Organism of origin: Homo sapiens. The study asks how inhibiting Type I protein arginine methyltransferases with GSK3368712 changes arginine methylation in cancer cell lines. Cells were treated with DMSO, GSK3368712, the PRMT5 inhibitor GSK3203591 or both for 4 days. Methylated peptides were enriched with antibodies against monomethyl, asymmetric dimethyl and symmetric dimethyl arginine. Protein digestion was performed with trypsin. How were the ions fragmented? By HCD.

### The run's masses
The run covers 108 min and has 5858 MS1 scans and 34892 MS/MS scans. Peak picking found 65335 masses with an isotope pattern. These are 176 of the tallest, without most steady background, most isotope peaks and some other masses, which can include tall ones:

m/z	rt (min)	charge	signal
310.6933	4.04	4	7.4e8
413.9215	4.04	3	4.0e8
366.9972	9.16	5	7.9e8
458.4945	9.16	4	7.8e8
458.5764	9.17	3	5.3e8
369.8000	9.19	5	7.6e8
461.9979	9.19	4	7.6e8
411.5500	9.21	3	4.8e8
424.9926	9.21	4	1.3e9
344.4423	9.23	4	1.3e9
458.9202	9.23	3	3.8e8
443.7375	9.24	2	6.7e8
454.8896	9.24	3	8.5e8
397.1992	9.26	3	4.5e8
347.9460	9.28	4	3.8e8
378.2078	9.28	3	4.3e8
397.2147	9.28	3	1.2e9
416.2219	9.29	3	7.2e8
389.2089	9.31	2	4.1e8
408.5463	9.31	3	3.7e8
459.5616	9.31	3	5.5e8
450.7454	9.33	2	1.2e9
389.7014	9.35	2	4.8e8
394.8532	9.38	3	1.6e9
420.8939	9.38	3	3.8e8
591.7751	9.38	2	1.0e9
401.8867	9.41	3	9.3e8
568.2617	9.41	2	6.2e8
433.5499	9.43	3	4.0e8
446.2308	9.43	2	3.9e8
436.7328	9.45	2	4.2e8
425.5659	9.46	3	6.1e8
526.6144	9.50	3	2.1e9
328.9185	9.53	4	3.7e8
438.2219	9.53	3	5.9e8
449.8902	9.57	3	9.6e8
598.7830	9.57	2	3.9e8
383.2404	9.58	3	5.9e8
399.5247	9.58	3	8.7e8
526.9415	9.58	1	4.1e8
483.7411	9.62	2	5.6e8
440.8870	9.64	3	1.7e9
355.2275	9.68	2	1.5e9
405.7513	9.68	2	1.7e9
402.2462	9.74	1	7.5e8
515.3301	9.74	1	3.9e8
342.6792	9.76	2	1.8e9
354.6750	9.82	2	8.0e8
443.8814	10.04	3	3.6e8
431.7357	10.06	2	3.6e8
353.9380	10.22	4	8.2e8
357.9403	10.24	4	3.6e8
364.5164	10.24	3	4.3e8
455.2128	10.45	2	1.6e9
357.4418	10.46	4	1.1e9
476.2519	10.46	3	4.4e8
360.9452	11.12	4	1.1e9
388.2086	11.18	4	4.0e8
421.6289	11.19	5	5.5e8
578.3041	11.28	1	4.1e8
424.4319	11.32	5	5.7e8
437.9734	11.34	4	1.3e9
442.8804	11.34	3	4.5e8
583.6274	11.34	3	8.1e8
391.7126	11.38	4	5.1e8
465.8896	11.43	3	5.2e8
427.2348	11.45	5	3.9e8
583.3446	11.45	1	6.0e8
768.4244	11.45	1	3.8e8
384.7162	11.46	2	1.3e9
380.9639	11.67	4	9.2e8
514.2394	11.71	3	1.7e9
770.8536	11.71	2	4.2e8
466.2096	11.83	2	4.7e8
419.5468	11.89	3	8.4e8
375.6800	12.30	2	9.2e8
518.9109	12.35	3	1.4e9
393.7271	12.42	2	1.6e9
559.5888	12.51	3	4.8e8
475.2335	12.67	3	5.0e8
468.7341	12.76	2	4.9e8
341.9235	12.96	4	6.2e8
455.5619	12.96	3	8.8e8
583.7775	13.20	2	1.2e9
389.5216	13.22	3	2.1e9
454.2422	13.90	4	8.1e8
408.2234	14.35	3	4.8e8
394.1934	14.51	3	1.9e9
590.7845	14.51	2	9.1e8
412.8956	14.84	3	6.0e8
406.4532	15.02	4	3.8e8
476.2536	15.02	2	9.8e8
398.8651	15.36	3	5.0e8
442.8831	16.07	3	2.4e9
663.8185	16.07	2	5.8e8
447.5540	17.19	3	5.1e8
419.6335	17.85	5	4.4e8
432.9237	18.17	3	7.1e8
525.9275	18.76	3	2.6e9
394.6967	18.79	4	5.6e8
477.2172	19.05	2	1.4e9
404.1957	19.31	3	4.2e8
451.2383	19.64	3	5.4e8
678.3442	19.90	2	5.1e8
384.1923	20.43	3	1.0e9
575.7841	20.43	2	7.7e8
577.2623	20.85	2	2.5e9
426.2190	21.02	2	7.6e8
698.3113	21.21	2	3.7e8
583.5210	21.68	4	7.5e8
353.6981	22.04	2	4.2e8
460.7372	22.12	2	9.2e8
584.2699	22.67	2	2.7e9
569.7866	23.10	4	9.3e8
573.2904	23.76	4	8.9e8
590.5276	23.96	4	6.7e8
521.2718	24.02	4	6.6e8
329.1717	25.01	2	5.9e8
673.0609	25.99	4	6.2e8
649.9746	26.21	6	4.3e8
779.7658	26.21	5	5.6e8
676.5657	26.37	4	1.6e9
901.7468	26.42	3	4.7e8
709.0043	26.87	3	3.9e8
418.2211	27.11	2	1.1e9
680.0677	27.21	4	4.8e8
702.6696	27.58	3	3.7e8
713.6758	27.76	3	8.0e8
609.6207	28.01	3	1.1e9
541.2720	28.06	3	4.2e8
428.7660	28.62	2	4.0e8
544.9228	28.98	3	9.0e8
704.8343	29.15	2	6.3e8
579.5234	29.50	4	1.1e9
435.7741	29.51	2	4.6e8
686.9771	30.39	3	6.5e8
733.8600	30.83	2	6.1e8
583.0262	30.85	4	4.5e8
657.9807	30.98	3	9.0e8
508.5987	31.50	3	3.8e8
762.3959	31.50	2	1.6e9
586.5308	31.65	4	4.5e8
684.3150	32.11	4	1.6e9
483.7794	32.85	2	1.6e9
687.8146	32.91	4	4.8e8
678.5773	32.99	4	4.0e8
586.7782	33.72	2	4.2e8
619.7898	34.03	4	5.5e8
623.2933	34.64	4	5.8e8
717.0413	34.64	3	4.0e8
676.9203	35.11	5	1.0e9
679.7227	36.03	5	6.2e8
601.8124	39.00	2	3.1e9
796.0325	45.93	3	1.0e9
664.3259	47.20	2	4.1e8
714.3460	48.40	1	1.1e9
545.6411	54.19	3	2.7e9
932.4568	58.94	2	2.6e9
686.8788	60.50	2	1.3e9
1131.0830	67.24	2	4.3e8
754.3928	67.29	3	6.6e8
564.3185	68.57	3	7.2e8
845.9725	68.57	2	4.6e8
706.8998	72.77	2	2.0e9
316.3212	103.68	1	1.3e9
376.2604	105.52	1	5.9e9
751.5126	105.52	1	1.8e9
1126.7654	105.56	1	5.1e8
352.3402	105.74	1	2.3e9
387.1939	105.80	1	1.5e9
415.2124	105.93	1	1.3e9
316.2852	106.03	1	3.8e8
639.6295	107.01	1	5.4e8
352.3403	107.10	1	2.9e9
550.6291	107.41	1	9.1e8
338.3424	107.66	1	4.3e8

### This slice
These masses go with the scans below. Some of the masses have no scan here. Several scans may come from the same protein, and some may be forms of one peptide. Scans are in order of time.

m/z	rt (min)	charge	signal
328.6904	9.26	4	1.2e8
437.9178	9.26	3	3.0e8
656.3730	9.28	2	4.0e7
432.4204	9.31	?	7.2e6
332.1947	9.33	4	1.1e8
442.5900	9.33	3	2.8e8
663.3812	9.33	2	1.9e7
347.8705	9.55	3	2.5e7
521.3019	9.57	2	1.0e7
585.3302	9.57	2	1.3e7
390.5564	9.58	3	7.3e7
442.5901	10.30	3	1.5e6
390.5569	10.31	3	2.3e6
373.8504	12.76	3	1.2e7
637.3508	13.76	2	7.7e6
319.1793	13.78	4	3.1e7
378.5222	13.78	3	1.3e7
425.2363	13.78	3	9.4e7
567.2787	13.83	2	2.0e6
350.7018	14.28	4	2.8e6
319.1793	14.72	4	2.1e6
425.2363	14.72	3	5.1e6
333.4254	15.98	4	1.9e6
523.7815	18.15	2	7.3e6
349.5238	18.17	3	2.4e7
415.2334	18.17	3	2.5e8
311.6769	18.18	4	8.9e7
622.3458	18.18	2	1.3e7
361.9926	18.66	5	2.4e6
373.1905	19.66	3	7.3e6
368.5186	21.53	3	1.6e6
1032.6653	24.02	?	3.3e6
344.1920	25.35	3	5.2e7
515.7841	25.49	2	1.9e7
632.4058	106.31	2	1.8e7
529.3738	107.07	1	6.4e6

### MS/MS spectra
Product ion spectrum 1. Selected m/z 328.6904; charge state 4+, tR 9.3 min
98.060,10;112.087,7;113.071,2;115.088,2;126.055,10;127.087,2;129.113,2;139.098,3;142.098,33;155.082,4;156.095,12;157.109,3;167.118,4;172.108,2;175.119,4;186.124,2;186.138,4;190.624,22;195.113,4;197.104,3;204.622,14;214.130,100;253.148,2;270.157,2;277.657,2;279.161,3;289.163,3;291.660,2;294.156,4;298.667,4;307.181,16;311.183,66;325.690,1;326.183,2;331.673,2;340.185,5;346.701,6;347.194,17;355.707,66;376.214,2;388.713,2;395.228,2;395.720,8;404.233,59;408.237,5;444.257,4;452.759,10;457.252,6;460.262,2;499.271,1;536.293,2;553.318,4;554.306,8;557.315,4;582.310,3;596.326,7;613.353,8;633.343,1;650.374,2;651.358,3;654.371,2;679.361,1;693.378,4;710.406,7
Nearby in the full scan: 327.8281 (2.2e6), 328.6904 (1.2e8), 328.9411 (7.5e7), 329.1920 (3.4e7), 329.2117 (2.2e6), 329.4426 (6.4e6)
Peak assignments:
ion	m/z
y1	175.119
y3	289.163
y6	613.353
y6(2+)	307.181
y7	710.406
y7(2+)	355.707
y8(2+)	404.233
y9(2+)	452.759
b2	214.130
b3	311.183
b3(2+)	156.095
b4	408.237
b4(2+)	204.622
b5(2+)	253.148
y1-H2O	157.109
y5-NH3	499.271
y6-NH3	596.326
y6-NH3(2+)	298.667
y7-NH3	693.378
y7-NH3(2+)	347.194
y8-NH3(2+)	395.720
b2-NH3	197.104
b3-NH3	294.156
a1	129.113
a2	186.138
internal GP-CO	127.087
internal GP	155.082
internal PP-CO	167.118
internal PP	195.113
internal PPGR[Methyl]GG	536.293
imm(R-NH3)	112.087
Proposed peptide: RGPPPPPPGR[Methyl]GGR
Estimated probability: 99%
Could also be: none in contention

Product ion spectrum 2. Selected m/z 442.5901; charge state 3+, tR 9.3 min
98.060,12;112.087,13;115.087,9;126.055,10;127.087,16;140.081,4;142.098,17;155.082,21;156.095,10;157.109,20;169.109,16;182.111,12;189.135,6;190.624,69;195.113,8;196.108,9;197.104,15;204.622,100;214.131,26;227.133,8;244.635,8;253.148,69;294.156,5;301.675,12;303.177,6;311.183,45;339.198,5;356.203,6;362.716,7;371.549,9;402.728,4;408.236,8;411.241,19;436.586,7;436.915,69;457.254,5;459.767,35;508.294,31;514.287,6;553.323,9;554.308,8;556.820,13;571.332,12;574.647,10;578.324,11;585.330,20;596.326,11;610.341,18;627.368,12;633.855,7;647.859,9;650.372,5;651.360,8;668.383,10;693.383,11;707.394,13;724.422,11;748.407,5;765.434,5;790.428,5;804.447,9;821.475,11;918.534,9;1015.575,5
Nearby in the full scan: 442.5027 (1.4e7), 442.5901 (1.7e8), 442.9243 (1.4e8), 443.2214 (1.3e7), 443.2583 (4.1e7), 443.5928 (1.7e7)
Relative to scan 1, the neutral mass is about 14.02 Da heavier. Shared peaks include that scan's b2, b3, b3(2+), b4, b4(2+) and b5(2+). Shifted by that mass, divided by the ion's charge: that scan's y1 to 189.135, y3 to 303.177, y6 to 627.368, y7 to 724.422, y7(2+) to 362.716.
Peak assignments:
ion	m/z
y1	189.135
y3	303.177
y6	627.368
y7	724.422
y7(2+)	362.716
y8	821.475
y8(2+)	411.241
y9	918.534
y9(2+)	459.767
y10	1015.575
y10(2+)	508.294
y10(3+)	339.198
y11(2+)	556.820
y11(3+)	371.549
y12(2+)	585.330
b2	214.131
b3	311.183
b3(2+)	156.095
b4	408.236
b4(2+)	204.622
b5(2+)	253.148
b6(2+)	301.675
y6-NH3	610.341
y7-NH3	707.394
y8-NH3	804.447
y8-NH3(2+)	402.728
b2-NH3	197.104
b3-NH3	294.156
b4-NH3(2+)	196.108
b5-NH3(2+)	244.635
p-H2O(3+)	436.586
p-NH3(3+)	436.915
internal GP-CO	127.087
internal GP	155.082
internal PP	195.113
imm(R-NH3)	112.087
Proposed peptide: RGPPPPPPGR[Methyl]GGR[Methyl]
Estimated probability: 85%
Could also be: another sequence or form (confidence 15%)

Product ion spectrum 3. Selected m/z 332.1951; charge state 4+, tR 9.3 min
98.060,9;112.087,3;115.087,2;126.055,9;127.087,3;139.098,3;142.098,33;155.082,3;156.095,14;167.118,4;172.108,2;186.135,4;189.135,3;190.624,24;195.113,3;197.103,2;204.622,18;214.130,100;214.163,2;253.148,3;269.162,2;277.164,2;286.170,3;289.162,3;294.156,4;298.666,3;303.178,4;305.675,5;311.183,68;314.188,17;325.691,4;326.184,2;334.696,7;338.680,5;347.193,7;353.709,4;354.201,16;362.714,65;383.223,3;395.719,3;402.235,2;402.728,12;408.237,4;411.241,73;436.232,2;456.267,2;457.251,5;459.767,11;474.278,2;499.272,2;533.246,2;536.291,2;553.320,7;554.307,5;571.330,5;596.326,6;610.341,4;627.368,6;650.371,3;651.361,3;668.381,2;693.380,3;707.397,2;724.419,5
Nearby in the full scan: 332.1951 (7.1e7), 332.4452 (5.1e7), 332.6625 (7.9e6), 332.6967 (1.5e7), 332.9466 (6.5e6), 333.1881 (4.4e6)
Same neutral mass as scan 2, in a different charge state and at about the same time. A modification may sit on another residue here, which would move the fragments between the two sites. Shared peaks include that scan's b4, b4(2+), b5(2+), y6, y7, y7(2+), y8(2+) and y9(2+).
Peak assignments:
ion	m/z
y3	289.162
y6	627.368
y6(2+)	314.188
y7	724.419
y7(2+)	362.714
y8(2+)	411.241
y9(2+)	459.767
b2	214.130
b3	311.183
b3(2+)	156.095
b4	408.237
b4(2+)	204.622
b5(2+)	253.148
y4-NH3	456.267
y6-NH3	610.341
y6-NH3(2+)	305.675
y7-NH3	707.397
y7-NH3(2+)	354.201
y8-NH3(2+)	402.728
b2-NH3	197.103
b3-NH3	294.156
a2	186.135
internal GP-CO	127.087
internal GP	155.082
internal PP-CO	167.118
internal PP	195.113
imm(R-NH3)	112.087
Proposed peptide: RGPPPPPPGR[Dimethyl]GGR
Estimated probability: 85%
Could also be: another sequence or form (confidence 15%)

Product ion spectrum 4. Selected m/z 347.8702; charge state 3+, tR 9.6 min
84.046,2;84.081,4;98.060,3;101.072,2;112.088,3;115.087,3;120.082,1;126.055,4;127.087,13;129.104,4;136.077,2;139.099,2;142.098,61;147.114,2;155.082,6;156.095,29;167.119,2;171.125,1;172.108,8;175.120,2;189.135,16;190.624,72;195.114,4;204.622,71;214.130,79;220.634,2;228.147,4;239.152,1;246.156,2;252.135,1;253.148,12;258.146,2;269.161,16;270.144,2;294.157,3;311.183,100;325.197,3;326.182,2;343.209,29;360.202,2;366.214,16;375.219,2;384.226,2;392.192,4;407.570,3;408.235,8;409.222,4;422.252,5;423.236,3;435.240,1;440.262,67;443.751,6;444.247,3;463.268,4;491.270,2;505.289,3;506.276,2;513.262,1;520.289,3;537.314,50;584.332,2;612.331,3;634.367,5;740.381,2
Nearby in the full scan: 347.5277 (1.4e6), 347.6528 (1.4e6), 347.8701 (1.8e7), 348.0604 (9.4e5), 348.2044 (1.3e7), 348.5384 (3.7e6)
Compared with scan 1, this peptide measures about 270.14 Da lighter. Shared peaks include that scan's b2, b3, b3(2+), b4, b4(2+) and b5(2+). Shifted by that mass, divided by the ion's charge: scan 1's y6 to 343.209 (y3 here), y6(2+) to 172.108 (y3(2+) here), y7 to 440.262 (y4 here), y7(2+) to 220.634 (y4(2+) here), y8(2+) to 269.161 (y5(2+) here).
Peak assignments:
ion	m/z
y1	189.135
y2	246.156
y3	343.209
y3(2+)	172.108
y4	440.262
y4(2+)	220.634
y5	537.314
y5(2+)	269.161
y6	634.367
y7(2+)	366.214
b2	214.130
b3	311.183
b3(2+)	156.095
b4	408.235
b4(2+)	204.622
b5	505.289
b5(2+)	253.148
y1-H2O	171.125
y2-H2O	228.147
y3-H2O	325.197
y3-NH3	326.182
y4-H2O	422.252
y4-NH3	423.236
y5-NH3	520.289
b3-NH3	294.157
b6-H2O	584.332
internal GP-CO	127.087
internal GP	155.082
internal PP-CO	167.119
internal PP	195.114
internal GPP	252.135
imm(R-NH3)	112.088
Proposed peptide: RGPPPPPPGR[Methyl]
Estimated probability: 99%
Could also be: none in contention

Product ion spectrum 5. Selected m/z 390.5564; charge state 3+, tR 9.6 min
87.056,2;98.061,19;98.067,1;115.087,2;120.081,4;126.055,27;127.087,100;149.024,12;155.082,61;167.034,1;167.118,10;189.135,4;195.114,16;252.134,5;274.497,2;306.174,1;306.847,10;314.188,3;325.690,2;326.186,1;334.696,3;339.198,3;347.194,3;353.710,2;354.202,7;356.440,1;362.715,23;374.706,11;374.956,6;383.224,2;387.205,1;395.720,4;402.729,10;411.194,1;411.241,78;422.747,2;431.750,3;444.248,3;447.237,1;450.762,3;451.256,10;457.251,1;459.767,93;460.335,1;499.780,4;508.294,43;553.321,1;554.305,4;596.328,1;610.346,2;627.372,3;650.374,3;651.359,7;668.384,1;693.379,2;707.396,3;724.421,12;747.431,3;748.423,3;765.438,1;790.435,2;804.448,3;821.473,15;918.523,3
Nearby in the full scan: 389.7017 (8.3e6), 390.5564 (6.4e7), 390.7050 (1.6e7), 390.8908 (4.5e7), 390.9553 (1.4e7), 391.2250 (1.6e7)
Compared with scan 2, this peptide measures about 156.10 Da lighter. The peaks in common include scan 2's y7, y7(2+), y8, y8(2+), y9, y9(2+), y10(2+) and y10(3+). Moved by the same mass: scan 2's b3 to 155.082 (b2 here), b4 to 252.134 (b3 here).
Peak assignments:
ion	m/z
y1	189.135
y6	627.372
y6(2+)	314.188
y7	724.421
y7(2+)	362.715
y8	821.473
y8(2+)	411.241
y9	918.523
y9(2+)	459.767
y9(3+)	306.847
y10(2+)	508.294
y10(3+)	339.198
b2	155.082
b3	252.134
y6-NH3	610.346
y7-NH3	707.396
y7-NH3(2+)	354.202
y8-NH3	804.448
y8-NH3(2+)	402.729
y9-NH3(2+)	451.256
y10-NH3(2+)	499.780
a2	127.087
internal PP-CO	167.118
internal PP	195.114
Proposed peptide: GPPPPPPGR[Methyl]GGR[Methyl]
Estimated probability: 85%
Could also be: another sequence or form (confidence 15%)

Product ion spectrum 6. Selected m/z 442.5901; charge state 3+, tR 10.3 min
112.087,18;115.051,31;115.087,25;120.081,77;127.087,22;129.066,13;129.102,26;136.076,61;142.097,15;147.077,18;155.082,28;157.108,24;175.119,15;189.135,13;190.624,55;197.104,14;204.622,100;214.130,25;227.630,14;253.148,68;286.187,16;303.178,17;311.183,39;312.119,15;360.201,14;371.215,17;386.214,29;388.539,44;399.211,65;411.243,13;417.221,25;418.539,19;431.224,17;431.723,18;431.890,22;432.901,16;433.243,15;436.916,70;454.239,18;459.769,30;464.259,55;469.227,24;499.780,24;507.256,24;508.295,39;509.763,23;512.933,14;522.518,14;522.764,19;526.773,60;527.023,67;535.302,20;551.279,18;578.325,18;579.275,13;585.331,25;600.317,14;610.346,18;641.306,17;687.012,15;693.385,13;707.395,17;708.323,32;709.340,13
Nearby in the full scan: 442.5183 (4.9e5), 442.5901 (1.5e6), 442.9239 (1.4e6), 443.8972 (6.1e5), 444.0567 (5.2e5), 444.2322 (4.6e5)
The same precursor as scan 2. Recurring here: that scan's b4(2+), b5(2+), y1, y3, y8(2+), y9(2+), y10(2+) and y12(2+).
Peak assignments:
ion	m/z
y1	189.135
y3	303.178
y8(2+)	411.243
y9(2+)	459.769
y10(2+)	508.295
y12(2+)	585.331
b2	214.130
b3	311.183
b4(2+)	204.622
b5(2+)	253.148
y6-NH3	610.346
y7-NH3	707.395
y10-NH3(2+)	499.780
b2-NH3	197.104
p-NH3(3+)	436.916
imm(R-NH3)	112.087
Proposed peptide: RGPPPPPPGR[Methyl]GGR[Methyl]
Estimated probability: 85%
Could also be: another sequence or form (confidence 15%)

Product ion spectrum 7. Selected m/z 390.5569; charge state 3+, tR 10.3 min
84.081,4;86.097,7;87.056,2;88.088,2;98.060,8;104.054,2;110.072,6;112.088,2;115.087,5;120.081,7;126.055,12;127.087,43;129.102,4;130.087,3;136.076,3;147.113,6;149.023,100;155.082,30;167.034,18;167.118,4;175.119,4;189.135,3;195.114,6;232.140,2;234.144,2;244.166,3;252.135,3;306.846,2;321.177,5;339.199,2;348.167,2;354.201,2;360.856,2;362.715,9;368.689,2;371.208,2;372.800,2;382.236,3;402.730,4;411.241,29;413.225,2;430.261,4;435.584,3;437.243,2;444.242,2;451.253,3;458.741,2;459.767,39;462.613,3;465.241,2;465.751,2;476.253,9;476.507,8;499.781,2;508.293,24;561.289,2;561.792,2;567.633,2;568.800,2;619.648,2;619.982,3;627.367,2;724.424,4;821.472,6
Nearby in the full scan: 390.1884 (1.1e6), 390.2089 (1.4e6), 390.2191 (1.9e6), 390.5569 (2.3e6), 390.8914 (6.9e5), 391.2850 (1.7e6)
Compared with scan 3, this peptide measures about 156.10 Da lighter. The peaks in common include scan 3's y6, y7, y7(2+), y8(2+) and y9(2+). Shifted by that mass: scan 3's b3 to 155.082 (b2 here), b4 to 252.135 (b3 here).
Peak assignments:
ion	m/z
y1	175.119
y2	232.140
y6	627.367
y7	724.424
y7(2+)	362.715
y8	821.472
y8(2+)	411.241
y9(2+)	459.767
y9(3+)	306.846
y10(2+)	508.293
y10(3+)	339.199
b2	155.082
b3	252.135
y7-NH3(2+)	354.201
y8-NH3(2+)	402.730
y9-NH3(2+)	451.253
y10-NH3(2+)	499.781
a2	127.087
internal PP-CO	167.118
internal PP	195.114
imm(R-NH3)	112.088
Proposed peptide: GPPPPPPGR[Dimethyl]GGR
Estimated probability: 85%
Could also be: another sequence or form (confidence 15%)

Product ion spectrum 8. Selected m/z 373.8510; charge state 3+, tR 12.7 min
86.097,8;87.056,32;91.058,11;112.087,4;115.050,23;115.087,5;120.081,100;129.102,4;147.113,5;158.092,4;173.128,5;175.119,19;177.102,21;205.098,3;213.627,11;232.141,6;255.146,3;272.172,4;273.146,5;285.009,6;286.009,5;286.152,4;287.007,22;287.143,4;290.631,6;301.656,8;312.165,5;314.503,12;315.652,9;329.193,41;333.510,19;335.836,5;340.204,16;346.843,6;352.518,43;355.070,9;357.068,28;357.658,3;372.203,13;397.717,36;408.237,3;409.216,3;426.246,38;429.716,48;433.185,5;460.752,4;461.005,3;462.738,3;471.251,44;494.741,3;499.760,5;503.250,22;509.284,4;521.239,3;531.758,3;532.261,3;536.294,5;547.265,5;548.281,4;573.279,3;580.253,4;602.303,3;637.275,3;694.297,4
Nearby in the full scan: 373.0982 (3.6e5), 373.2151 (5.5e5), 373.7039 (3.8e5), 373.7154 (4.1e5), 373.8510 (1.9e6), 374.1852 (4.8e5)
Peak assignments:
ion	m/z
y1	175.119
y2	232.141
y3	329.193
y4	426.246
y4(2+)	213.627
y5	573.279
y5(2+)	287.143
y6(2+)	372.203
y7(2+)	429.716
y8(2+)	503.250
y8(3+)	335.836
y9(2+)	531.758
b2	115.050
b5	547.265
b6	694.297
y1-NH3	158.092
y3-NH3	312.165
y4-H2O	408.237
y4-NH3	409.216
y5-CH4SO	509.284
y5-CH4SO(2+)	255.146
y6-CH4SO(2+)	340.204
y7-CH4SO(2+)	397.717
y8-CH4SO(2+)	471.251
y8-NH3(2+)	494.741
y9-CH4SO(2+)	499.760
a2	87.056
p-CH4SO(3+)	352.518
internal GF-CO	177.102
internal GF	205.098
internal DR[Methyl]	286.152
internal DR[Methyl]M[Oxidation]	433.185
internal FDR[Methyl]M[Oxidation]	580.253
imm(R-NH3)	112.087
imm(F)	120.081
y9(2+) M+1	532.261
Proposed peptide: GGFDR[Methyl]M[Oxidation]PPGR
Estimated probability: 99%
Could also be: none in contention

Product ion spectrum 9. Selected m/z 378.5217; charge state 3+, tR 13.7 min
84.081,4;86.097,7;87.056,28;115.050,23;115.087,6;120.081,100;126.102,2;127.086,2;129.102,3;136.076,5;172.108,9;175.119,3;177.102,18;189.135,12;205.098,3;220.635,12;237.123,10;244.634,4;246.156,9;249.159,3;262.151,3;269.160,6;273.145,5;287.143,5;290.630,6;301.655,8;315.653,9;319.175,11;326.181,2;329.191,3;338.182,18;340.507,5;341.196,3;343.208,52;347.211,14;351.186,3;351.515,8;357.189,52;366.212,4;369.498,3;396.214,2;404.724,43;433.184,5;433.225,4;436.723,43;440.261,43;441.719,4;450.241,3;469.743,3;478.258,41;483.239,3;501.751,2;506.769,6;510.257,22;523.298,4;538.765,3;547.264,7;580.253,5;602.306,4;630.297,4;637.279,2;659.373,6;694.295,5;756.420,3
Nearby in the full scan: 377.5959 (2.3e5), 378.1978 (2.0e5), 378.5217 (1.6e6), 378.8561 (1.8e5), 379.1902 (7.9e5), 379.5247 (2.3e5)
Relative to scan 8, this peptide measures about 14.01 Da heavier. Recurring here: scan 8's b2, b5 and b6. Moved by the same mass, divided by the ion's charge: scan 8's y1 to 189.135, y2 to 246.156, y3 to 343.208, y4 to 440.261, y4(2+) to 220.635.
Peak assignments:
ion	m/z
y1	189.135
y2	246.156
y3	343.208
y3(2+)	172.108
y4	440.261
y4(2+)	220.635
y7(2+)	436.723
y8(2+)	510.257
y8(3+)	340.507
y9(2+)	538.765
b2	115.050
b5	547.264
b6	694.295
y3-NH3	326.181
y5-CH4SO	523.298
y7-CH4SO(2+)	404.724
y8-CH4SO(2+)	478.258
y9-CH4SO(2+)	506.769
b6-CH4SO	630.297
a2	87.056
p-CH4SO(3+)	357.189
internal GF-CO	177.102
internal GF	205.098
internal DR[Methyl]M[Oxidation]	433.184
internal FDR[Methyl]M[Oxidation]	580.253
imm(F)	120.081
Proposed peptide: GGFDR[Methyl]M[Oxidation]PPGR[Methyl]
Estimated probability: 90%
Could also be: none in contention

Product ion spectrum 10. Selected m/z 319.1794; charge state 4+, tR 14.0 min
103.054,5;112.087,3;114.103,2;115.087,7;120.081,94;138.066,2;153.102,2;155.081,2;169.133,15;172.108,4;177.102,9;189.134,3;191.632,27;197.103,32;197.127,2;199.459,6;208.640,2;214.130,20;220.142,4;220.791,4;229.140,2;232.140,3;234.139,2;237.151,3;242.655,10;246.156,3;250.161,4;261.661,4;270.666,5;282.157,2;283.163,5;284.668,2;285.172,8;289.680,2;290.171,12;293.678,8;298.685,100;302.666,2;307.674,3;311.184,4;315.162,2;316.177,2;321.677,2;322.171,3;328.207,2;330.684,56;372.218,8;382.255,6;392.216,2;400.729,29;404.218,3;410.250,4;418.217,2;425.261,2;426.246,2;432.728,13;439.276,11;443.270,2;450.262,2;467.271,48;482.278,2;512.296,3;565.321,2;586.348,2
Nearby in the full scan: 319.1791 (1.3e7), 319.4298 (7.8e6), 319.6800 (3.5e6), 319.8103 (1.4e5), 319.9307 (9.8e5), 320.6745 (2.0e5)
Peak assignments:
ion	m/z
y1	189.134
y2	246.156
y3(2+)	208.640
y4(2+)	282.157
y5(2+)	330.684
y5(3+)	220.791
y6(2+)	404.218
y7(2+)	432.728
b2	214.130
b3	311.184
b4	410.250
b5	467.271
b5(2+)	234.139
b6(2+)	307.674
y1-NH3	172.108
y5-CH4SO(2+)	298.685
y5-NH3(2+)	322.171
y6-CH4SO(2+)	372.218
y7-CH4SO(2+)	400.729
b2-NH3	197.103
a4	382.255
a5	439.276
internal PV-CO	169.133
internal PV	197.127
imm(R-NH3)	112.087
imm(F)	120.081
Proposed peptide: GRPVGFPM[Oxidation]R[Methyl]GR[Methyl]
Estimated probability: 90%
Could also be: none in contention

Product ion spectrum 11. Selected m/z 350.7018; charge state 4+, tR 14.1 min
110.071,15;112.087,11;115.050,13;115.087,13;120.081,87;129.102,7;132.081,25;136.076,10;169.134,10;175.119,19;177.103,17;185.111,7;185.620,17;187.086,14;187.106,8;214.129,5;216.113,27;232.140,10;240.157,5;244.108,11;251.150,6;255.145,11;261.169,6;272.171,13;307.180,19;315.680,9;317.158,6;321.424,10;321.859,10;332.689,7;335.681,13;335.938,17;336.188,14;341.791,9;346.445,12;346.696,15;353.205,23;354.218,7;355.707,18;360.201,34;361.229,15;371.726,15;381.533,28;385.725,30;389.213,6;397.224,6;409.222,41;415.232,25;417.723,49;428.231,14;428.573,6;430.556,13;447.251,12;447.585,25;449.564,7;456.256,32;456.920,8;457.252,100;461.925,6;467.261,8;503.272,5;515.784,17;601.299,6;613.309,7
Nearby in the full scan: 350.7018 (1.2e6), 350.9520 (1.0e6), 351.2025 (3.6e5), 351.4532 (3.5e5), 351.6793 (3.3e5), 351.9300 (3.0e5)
Peak assignments:
ion	m/z
y1	175.119
y2	232.140
y5(2+)	315.680
y6(2+)	389.213
y7(2+)	417.723
y8(2+)	467.261
y9(2+)	515.784
y11(3+)	415.232
b2	214.129
b3(2+)	185.620
b7(2+)	385.725
b3-NH3	353.205
b3-NH3(2+)	177.103
p-NH3(4+)	346.445
imm(R-NH3)	112.087
imm(F)	120.081
p-NH3(4+) M+1	346.696
Proposed peptide: RGRPVGFPMR[Methyl]GR
Estimated probability: 99%
Could also be: none in contention

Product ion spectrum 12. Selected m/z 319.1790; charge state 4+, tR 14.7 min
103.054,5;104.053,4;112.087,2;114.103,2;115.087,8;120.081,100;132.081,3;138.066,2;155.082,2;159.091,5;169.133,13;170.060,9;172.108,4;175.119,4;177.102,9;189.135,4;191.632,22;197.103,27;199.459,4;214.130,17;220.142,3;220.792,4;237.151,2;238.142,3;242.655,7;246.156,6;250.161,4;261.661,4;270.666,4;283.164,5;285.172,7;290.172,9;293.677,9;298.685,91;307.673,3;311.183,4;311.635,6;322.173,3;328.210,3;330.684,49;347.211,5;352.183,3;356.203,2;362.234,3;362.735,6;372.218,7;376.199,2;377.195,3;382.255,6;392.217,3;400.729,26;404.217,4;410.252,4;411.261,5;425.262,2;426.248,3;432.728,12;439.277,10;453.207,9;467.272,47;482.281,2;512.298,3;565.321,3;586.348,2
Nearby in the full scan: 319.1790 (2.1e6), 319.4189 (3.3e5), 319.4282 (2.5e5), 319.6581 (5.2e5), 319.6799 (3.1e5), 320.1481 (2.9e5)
Same precursor as scan 10. The peaks in common include that scan's b5, b6(2+), y1, y2, y5(2+), y5(3+), y6(2+) and y7(2+).
Peak assignments:
ion	m/z
y1	189.135
y2	246.156
y5(2+)	330.684
y5(3+)	220.792
y6(2+)	404.217
y7(2+)	432.728
b2	214.130
b3	311.183
b4	410.252
b5	467.272
b6(2+)	307.673
b7(2+)	356.203
y1-NH3	172.108
y5-CH4SO(2+)	298.685
y5-NH3(2+)	322.173
y6-CH4SO(2+)	372.218
y7-CH4SO(2+)	400.729
b2-NH3	197.103
a4	382.255
a5	439.277
imm(M)	104.053
imm(R-NH3)	112.087
imm(F)	120.081
Proposed peptide: GRPVGFPM[Oxidation]R[Methyl]GR[Methyl]
Estimated probability: 85%
Could also be: another sequence or form (confidence 15%)

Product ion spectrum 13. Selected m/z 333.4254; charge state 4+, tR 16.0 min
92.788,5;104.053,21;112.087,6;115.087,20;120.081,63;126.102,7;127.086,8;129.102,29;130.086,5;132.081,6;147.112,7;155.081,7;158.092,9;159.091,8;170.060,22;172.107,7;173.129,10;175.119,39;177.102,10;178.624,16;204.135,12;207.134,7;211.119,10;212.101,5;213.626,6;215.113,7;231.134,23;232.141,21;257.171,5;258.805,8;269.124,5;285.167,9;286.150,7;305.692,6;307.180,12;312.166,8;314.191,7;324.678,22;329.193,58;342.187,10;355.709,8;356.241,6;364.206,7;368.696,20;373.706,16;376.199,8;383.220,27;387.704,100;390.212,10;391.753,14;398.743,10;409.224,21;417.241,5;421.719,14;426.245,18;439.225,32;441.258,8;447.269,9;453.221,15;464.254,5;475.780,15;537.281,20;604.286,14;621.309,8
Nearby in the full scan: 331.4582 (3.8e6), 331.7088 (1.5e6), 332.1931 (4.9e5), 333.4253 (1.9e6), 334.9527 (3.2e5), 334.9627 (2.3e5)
Against scan 8, the neutral mass is about 211.14 Da heavier. Shared peaks include that scan's y1, y2, y3, y4 and y4(2+).
Peak assignments:
ion	m/z
y1	175.119
y2	232.141
y3	329.193
y4	426.245
y4(2+)	213.626
y6(2+)	364.206
y7(2+)	421.719
b3	285.167
b4	342.187
b6	604.286
b7(2+)	387.704
b7(3+)	258.805
b8(2+)	453.221
y1-NH3	158.092
y2-NH3	215.113
y3-NH3	312.166
y4-NH3	409.224
b2-NH3	211.119
a3	257.171
a4	314.191
internal PG-CO	127.086
internal PG	155.081
internal DR[Methyl]	286.150
imm(M)	104.053
imm(R-NH3)	112.087
imm(F)	120.081
Proposed peptide: GR[Methyl]GGFDR[Methyl]MPPGR
Estimated probability: 85%
Could also be: another sequence or form (confidence 15%)

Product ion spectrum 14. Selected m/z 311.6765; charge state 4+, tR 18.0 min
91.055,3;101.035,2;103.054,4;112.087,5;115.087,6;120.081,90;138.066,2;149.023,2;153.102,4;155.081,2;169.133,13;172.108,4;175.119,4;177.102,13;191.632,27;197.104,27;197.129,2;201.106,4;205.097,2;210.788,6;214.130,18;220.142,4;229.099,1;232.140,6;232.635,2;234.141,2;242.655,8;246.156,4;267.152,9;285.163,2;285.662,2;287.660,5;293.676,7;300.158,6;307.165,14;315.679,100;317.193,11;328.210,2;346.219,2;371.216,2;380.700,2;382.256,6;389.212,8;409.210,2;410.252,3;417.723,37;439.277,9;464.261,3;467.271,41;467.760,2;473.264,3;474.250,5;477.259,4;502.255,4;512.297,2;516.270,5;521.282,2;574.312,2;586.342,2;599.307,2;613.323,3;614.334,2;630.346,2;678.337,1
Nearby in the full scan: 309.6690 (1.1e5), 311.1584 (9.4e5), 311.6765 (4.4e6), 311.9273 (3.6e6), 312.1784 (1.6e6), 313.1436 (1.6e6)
Compared with scan 12, this peptide measures about 30.01 Da lighter. The peaks in common include that scan's b2, b4 and b5. Moved by the same mass, divided by the ion's charge: scan 12's y5(2+) to 315.679, y5(3+) to 210.788, y6(2+) to 389.212, y7(2+) to 417.723.
Peak assignments:
ion	m/z
y1	175.119
y2	232.140
y4(2+)	267.152
y5	630.346
y5(2+)	315.679
y5(3+)	210.788
y6(2+)	389.212
y7(2+)	417.723
b2	214.130
b4	410.252
b5	467.271
b5(2+)	234.141
y4-NH3	516.270
y5-NH3	613.323
y5-NH3(2+)	307.165
y6-NH3(2+)	380.700
y7-NH3(2+)	409.210
b2-NH3	197.104
a4	382.256
a5	439.277
internal PV-CO	169.133
internal GF-CO	177.102
internal PV	197.129
internal PM-CO	201.106
internal GF	205.097
internal PM	229.099
imm(R-NH3)	112.087
imm(F)	120.081
Proposed peptide: GRPVGFPMR[Methyl]GR
Estimated probability: 95%
Could also be: none in contention

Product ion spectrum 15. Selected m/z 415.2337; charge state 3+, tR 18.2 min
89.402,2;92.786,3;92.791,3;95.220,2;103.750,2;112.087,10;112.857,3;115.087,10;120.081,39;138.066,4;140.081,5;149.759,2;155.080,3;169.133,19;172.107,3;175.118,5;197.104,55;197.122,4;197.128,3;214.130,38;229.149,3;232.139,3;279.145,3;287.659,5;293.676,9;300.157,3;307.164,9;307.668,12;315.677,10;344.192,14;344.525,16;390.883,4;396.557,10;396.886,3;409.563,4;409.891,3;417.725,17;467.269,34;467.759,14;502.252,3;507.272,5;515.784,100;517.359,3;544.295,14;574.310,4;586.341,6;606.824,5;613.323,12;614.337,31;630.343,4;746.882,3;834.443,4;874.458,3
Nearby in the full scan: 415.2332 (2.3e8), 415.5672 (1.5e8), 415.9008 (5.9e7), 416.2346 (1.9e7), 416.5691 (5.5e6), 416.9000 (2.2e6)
Same neutral mass as scan 14, at another charge and at about the same time. Shared peaks include that scan's b2, b5, y1, y2, y5, y5(2+) and y7(2+).
Peak assignments:
ion	m/z
y1	175.118
y2	232.139
y5	630.343
y5(2+)	315.677
y7	834.443
y7(2+)	417.725
y9(2+)	515.784
y9(3+)	344.192
b2	214.130
b5	467.269
b6	614.337
b6(2+)	307.668
y5-NH3	613.323
y5-NH3(2+)	307.164
y9-NH3(2+)	507.272
b2-NH3	197.104
a6	586.341
p-NH3(3+)	409.563
internal PV-CO	169.133
internal PV	197.128
imm(R-NH3)	112.087
imm(F)	120.081
y9(3+) M+1	344.525
Proposed peptide: GRPVGFPMR[Methyl]GR
Estimated probability: 95%
Could also be: none in contention

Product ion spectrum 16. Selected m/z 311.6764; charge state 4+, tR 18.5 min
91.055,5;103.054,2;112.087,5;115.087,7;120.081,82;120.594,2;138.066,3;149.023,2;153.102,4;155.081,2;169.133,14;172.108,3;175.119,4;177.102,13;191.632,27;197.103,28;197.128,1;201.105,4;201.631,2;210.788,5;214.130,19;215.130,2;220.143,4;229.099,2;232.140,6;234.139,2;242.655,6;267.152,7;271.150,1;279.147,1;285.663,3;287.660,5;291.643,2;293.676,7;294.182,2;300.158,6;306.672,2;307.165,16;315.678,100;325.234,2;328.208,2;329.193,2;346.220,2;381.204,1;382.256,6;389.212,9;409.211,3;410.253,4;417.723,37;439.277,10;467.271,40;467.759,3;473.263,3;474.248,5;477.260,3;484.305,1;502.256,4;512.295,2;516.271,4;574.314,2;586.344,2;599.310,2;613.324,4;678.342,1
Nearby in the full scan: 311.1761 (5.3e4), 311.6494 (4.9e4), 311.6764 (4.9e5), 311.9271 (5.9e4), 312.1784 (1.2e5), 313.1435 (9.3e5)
The same precursor as scan 14. Recurring here: that scan's b5(2+), y1, y2, y4(2+), y5(2+), y5(3+), y6(2+) and y7(2+).
Peak assignments:
ion	m/z
y1	175.119
y2	232.140
y3(2+)	201.631
y4(2+)	267.152
y5(2+)	315.678
y5(3+)	210.788
y6(2+)	389.212
y7(2+)	417.723
b2	214.130
b4	410.253
b5	467.271
b5(2+)	234.139
y4-NH3	516.271
y5-NH3	613.324
y5-NH3(2+)	307.165
y7-NH3(2+)	409.211
b2-NH3	197.103
a4	382.256
a5	439.277
internal PV-CO	169.133
internal PV	197.128
internal PM-CO	201.105
internal PM	229.099
imm(R-NH3)	112.087
imm(F)	120.081
Proposed peptide: GRPVGFPMR[Methyl]GR
Estimated probability: 99%
Could also be: none in contention

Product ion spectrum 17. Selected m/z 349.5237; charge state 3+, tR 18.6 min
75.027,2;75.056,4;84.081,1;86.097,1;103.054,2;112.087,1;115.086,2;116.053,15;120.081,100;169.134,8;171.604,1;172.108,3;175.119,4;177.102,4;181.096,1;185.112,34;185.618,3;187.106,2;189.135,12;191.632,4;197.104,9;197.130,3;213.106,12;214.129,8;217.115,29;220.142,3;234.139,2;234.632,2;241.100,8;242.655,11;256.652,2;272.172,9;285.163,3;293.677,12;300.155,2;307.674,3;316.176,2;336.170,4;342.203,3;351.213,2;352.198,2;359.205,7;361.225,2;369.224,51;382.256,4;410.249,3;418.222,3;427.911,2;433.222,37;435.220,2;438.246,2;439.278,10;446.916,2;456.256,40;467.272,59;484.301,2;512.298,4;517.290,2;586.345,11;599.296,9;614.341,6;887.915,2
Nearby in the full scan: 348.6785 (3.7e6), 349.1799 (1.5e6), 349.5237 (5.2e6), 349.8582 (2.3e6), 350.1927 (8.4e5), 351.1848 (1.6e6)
Against scan 12, this peptide measures about 227.14 Da lighter. The peaks in common include that scan's b2, b4, b5, b6(2+) and y1. Moved by the same mass, divided by the ion's charge: scan 12's y5(2+) to 217.115 (y3(2+) here).
Peak assignments:
ion	m/z
y1	189.135
y2	336.170
y3	433.222
y3(2+)	217.115
b2	214.129
b4	410.249
b5	467.272
b5(2+)	234.139
b6	614.341
b6(2+)	307.674
y1-NH3	172.108
y2-CH4SO	272.172
y3-CH4SO	369.224
b2-NH3	197.104
a4	382.256
a5	439.278
a6	586.345
internal PV-CO	169.134
internal PV	197.130
imm(R-NH3)	112.087
imm(F)	120.081
Proposed peptide: GRPVGFPM[Oxidation]R[Methyl]
Estimated probability: 99%
Could also be: none in contention

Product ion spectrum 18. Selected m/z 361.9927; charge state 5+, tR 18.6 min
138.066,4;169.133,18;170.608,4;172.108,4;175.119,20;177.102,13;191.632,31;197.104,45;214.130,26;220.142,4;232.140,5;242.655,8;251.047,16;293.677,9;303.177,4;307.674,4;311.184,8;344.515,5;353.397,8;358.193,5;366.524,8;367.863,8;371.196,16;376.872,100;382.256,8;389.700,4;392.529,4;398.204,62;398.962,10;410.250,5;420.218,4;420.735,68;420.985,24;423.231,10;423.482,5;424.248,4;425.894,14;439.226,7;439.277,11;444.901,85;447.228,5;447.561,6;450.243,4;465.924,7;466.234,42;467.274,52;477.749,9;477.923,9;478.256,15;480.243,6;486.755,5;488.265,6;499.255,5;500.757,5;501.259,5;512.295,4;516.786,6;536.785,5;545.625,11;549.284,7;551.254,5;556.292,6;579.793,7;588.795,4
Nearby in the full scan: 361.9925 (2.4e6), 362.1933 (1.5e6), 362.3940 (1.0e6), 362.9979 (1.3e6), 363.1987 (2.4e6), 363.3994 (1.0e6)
Peak assignments:
ion	m/z
y1	175.119
y5	551.254
y10(3+)	398.204
y11(3+)	447.228
y12(3+)	466.234
y13(3+)	499.255
b2	214.130
b3	311.184
b4	410.250
b5	467.274
b6(2+)	307.674
b2-NH3	197.104
b5-NH3	450.243
a4	382.256
a5	439.277
y11(3+) M+1	447.561
Proposed peptide: GRPVGFPM[Oxidation]R[Dimethyl]GRGGFDR
Estimated probability: 20%
Could also be: GRPVGFPM[Oxidation]RGR[Dimethyl]GGFDR (confidence 20%); another sequence or form (confidence 60%)
The peaks do not settle the modification site.

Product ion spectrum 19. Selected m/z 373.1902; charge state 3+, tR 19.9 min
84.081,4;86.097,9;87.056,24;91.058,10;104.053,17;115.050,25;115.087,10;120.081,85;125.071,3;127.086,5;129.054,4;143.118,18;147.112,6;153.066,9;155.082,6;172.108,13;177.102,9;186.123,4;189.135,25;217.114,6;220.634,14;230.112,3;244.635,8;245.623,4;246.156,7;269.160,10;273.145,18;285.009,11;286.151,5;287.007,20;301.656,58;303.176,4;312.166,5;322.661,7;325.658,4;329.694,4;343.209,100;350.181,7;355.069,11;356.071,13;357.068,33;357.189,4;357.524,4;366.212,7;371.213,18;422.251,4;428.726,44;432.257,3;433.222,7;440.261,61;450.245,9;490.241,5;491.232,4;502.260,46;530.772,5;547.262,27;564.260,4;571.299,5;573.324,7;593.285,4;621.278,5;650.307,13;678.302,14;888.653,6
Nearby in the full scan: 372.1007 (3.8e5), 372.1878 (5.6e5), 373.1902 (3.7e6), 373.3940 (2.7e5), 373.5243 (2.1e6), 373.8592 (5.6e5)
Compared with scan 8, this peptide measures about 1.98 Da lighter. Recurring here: scan 8's b2 and b5. Moved by the same mass, divided by the ion's charge: scan 8's y5 to 571.299, y5(2+) to 286.151, y6(2+) to 371.213, y7(2+) to 428.726, y8(2+) to 502.260.
Peak assignments:
ion	m/z
y1	189.135
y2	246.156
y3	343.209
y3(2+)	172.108
y4	440.261
y4(2+)	220.634
y5	571.299
y5(2+)	286.151
y6(2+)	371.213
y7(2+)	428.726
y8(2+)	502.260
y9(2+)	530.772
b2	115.050
b5	547.262
b6	678.302
y4-H2O	422.251
a2	87.056
a6	650.307
internal PG-CO	127.086
internal PG	155.082
internal FDR[Methyl]	433.222
internal GFDR[Methyl]	490.241
internal FDR[Methyl]M	564.260
imm(M)	104.053
imm(F)	120.081
Proposed peptide: GGFDR[Methyl]MPPGR[Methyl]
Estimated probability: 90%
Could also be: none in contention

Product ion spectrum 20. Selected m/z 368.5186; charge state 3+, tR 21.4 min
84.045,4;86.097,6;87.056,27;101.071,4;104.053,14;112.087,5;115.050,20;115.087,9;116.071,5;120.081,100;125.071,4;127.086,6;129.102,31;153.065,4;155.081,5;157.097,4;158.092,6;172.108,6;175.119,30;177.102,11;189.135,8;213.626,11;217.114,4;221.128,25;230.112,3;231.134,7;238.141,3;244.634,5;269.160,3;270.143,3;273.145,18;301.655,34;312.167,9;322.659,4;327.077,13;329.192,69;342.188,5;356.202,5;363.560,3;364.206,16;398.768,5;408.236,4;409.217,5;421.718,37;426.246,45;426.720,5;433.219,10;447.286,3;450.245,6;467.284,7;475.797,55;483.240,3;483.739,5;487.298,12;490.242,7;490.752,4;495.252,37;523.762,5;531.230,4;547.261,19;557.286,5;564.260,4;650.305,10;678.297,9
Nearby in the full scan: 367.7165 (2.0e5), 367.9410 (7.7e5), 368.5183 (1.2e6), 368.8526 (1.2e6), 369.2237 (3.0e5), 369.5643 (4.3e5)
Relative to scan 19, this peptide measures about 14.01 Da lighter. The peaks in common include scan 19's b2, b5 and b6. Shifted by that mass, divided by the ion's charge: scan 19's y1 to 175.119, y3 to 329.192, y4 to 426.246, y4(2+) to 213.626, y5 to 557.286.
Peak assignments:
ion	m/z
y1	175.119
y3	329.192
y4	426.246
y4(2+)	213.626
y5	557.286
y6(2+)	364.206
y7(2+)	421.718
y8(2+)	495.252
y9(2+)	523.762
b2	115.050
b5	547.261
b6	678.297
y1-NH3	158.092
y3-NH3	312.167
y4-H2O	408.236
y4-NH3	409.217
a2	87.056
a6	650.305
internal PG-CO	127.086
internal PG	155.081
internal FDR[Methyl]	433.219
internal GFDR[Methyl]	490.242
internal FDR[Methyl]M	564.260
imm(M)	104.053
imm(R-NH3)	112.087
imm(F)	120.081
Proposed peptide: GGFDR[Methyl]MPPGR
Estimated probability: 99%
Could also be: none in contention

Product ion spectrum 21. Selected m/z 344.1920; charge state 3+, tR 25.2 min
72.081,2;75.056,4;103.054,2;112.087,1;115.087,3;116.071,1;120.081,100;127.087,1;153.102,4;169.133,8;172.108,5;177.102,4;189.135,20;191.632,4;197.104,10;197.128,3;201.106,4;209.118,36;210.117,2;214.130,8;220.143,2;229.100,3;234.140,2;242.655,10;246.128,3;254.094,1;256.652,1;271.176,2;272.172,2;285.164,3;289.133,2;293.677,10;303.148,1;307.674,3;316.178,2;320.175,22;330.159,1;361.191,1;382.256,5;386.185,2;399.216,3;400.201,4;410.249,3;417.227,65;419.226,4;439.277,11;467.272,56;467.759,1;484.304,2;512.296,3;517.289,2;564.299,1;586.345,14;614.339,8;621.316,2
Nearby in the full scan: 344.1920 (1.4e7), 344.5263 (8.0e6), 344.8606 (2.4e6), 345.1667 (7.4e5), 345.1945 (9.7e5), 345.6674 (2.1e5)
Compared with scan 17, the neutral mass is about 16.00 Da lighter. Recurring here: scan 17's b2, b4, b5, b5(2+), b6, b6(2+) and y1. Shifted by that mass, divided by the ion's charge: that scan's y2 to 320.175, y3 to 417.227, y3(2+) to 209.118.
Peak assignments:
ion	m/z
y1	189.135
y2	320.175
y3	417.227
y3(2+)	209.118
y4	564.299
y5	621.316
b2	214.130
b4	410.249
b5	467.272
b5(2+)	234.140
b6	614.339
b6(2+)	307.674
y1-NH3	172.108
y2-NH3	303.148
y3-H2O	399.216
y3-NH3	400.201
b2-NH3	197.104
a4	382.256
a5	439.277
a6	586.345
internal PV-CO	169.133
internal PV	197.128
internal PM-CO	201.106
internal PM	229.100
imm(V)	72.081
imm(R-NH3)	112.087
imm(F)	120.081
Proposed peptide: GRPVGFPMR[Methyl]
Estimated probability: 99%
Could also be: none in contention

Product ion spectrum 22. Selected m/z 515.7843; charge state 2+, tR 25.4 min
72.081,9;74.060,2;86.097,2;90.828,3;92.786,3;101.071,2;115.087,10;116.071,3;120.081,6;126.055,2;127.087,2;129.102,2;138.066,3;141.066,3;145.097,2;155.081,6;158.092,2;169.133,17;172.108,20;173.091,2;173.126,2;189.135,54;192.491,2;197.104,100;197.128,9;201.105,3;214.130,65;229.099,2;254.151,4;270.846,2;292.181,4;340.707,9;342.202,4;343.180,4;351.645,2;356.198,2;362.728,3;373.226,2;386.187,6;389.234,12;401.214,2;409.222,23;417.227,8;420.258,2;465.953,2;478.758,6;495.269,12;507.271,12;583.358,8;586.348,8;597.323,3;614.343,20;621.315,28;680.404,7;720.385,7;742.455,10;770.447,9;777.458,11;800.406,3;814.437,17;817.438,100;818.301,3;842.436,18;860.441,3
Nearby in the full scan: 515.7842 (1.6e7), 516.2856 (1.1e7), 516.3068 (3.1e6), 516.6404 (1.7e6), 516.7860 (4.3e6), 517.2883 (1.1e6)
Same neutral mass as scan 21, at another charge and at about the same time. Shared peaks include that scan's b2, b6, y1, y3 and y5.
Peak assignments:
ion	m/z
y1	189.135
y3	417.227
y5	621.315
y6	720.385
y7	817.438
y7(2+)	409.222
b2	214.130
b6	614.343
b7(2+)	356.198
b8	842.436
y1-NH3	172.108
y7-NH3	800.406
y8-NH3(2+)	478.758
b2-NH3	197.104
a6	586.348
a8	814.437
p-NH3(2+)	507.271
internal PV-CO	169.133
internal PV	197.128
internal PM-CO	201.105
internal PM	229.099
internal PVG	254.151
imm(V)	72.081
imm(F)	120.081
Proposed peptide: GRPVGFPMR[Methyl]
Estimated probability: 99%
Could also be: none in contention

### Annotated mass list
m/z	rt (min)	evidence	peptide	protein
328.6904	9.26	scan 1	RGPPPPPPGR[Methyl]GGR	HNRNPK
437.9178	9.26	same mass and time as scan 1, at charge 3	RGPPPPPPGR[Methyl]GGR	HNRNPK
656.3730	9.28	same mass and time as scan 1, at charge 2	RGPPPPPPGR[Methyl]GGR	HNRNPK
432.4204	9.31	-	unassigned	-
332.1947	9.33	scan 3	RGPPPPPPGR[Dimethyl]GGR	HNRNPK
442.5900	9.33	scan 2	RGPPPPPPGR[Methyl]GGR[Methyl]	HNRNPK
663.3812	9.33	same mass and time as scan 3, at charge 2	RGPPPPPPGR[Dimethyl]GGR	HNRNPK
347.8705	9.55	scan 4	RGPPPPPPGR[Methyl]	HNRNPK
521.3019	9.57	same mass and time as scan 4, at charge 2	RGPPPPPPGR[Methyl]	HNRNPK
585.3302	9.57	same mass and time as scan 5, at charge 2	GPPPPPPGR[Methyl]GGR[Methyl]	HNRNPK
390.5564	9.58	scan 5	GPPPPPPGR[Methyl]GGR[Methyl]	HNRNPK
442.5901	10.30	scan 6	RGPPPPPPGR[Methyl]GGR[Methyl]	HNRNPK
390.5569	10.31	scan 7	GPPPPPPGR[Dimethyl]GGR	HNRNPK
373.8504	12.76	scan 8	GGFDR[Methyl]M[Oxidation]PPGR	HNRNPK
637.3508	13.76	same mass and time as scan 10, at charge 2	GRPVGFPM[Oxidation]R[Methyl]GR[Methyl]	HNRNPK
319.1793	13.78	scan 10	GRPVGFPM[Oxidation]R[Methyl]GR[Methyl]	HNRNPK
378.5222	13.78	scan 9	GGFDR[Methyl]M[Oxidation]PPGR[Methyl]	HNRNPK
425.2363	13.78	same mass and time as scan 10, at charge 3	GRPVGFPM[Oxidation]R[Methyl]GR[Methyl]	HNRNPK
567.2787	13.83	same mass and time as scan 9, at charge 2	GGFDR[Methyl]M[Oxidation]PPGR[Methyl]	HNRNPK
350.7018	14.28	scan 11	RGRPVGFPMR[Methyl]GR	HNRNPK
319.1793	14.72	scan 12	GRPVGFPM[Oxidation]R[Methyl]GR[Methyl]	HNRNPK
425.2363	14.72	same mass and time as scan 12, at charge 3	GRPVGFPM[Oxidation]R[Methyl]GR[Methyl]	HNRNPK
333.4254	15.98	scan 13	GR[Methyl]GGFDR[Methyl]MPPGR	HNRNPK
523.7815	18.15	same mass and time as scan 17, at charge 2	GRPVGFPM[Oxidation]R[Methyl]	HNRNPK
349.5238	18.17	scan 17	GRPVGFPM[Oxidation]R[Methyl]	HNRNPK
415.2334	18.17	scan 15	GRPVGFPMR[Methyl]GR	HNRNPK
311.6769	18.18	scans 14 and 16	GRPVGFPMR[Methyl]GR	HNRNPK
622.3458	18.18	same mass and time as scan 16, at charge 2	GRPVGFPMR[Methyl]GR	HNRNPK
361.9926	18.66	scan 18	GRPVGFPM[Oxidation]R[Dimethyl]GRGGFDR (only a guess)	HNRNPK, if the peptide is right
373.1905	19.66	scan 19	GGFDR[Methyl]MPPGR[Methyl]	HNRNPK
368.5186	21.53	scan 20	GGFDR[Methyl]MPPGR	HNRNPK
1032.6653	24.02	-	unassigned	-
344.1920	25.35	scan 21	GRPVGFPMR[Methyl]	HNRNPK
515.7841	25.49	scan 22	GRPVGFPMR[Methyl]	HNRNPK
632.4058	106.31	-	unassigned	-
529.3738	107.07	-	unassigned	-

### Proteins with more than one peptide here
- Scans 1, 2, 3, 4, 5, 6, 7, 8, 9, 10, 11, 12, 13, 14, 15, 16, 17, 19, 20, 21 and 22: 8 peptides of Heterogeneous nuclear ribonucleoprotein K (HNRNPK, P61978). These scans cover residues 247-268 and 287-299 of its 463 residues. Scan 18 may belong here too.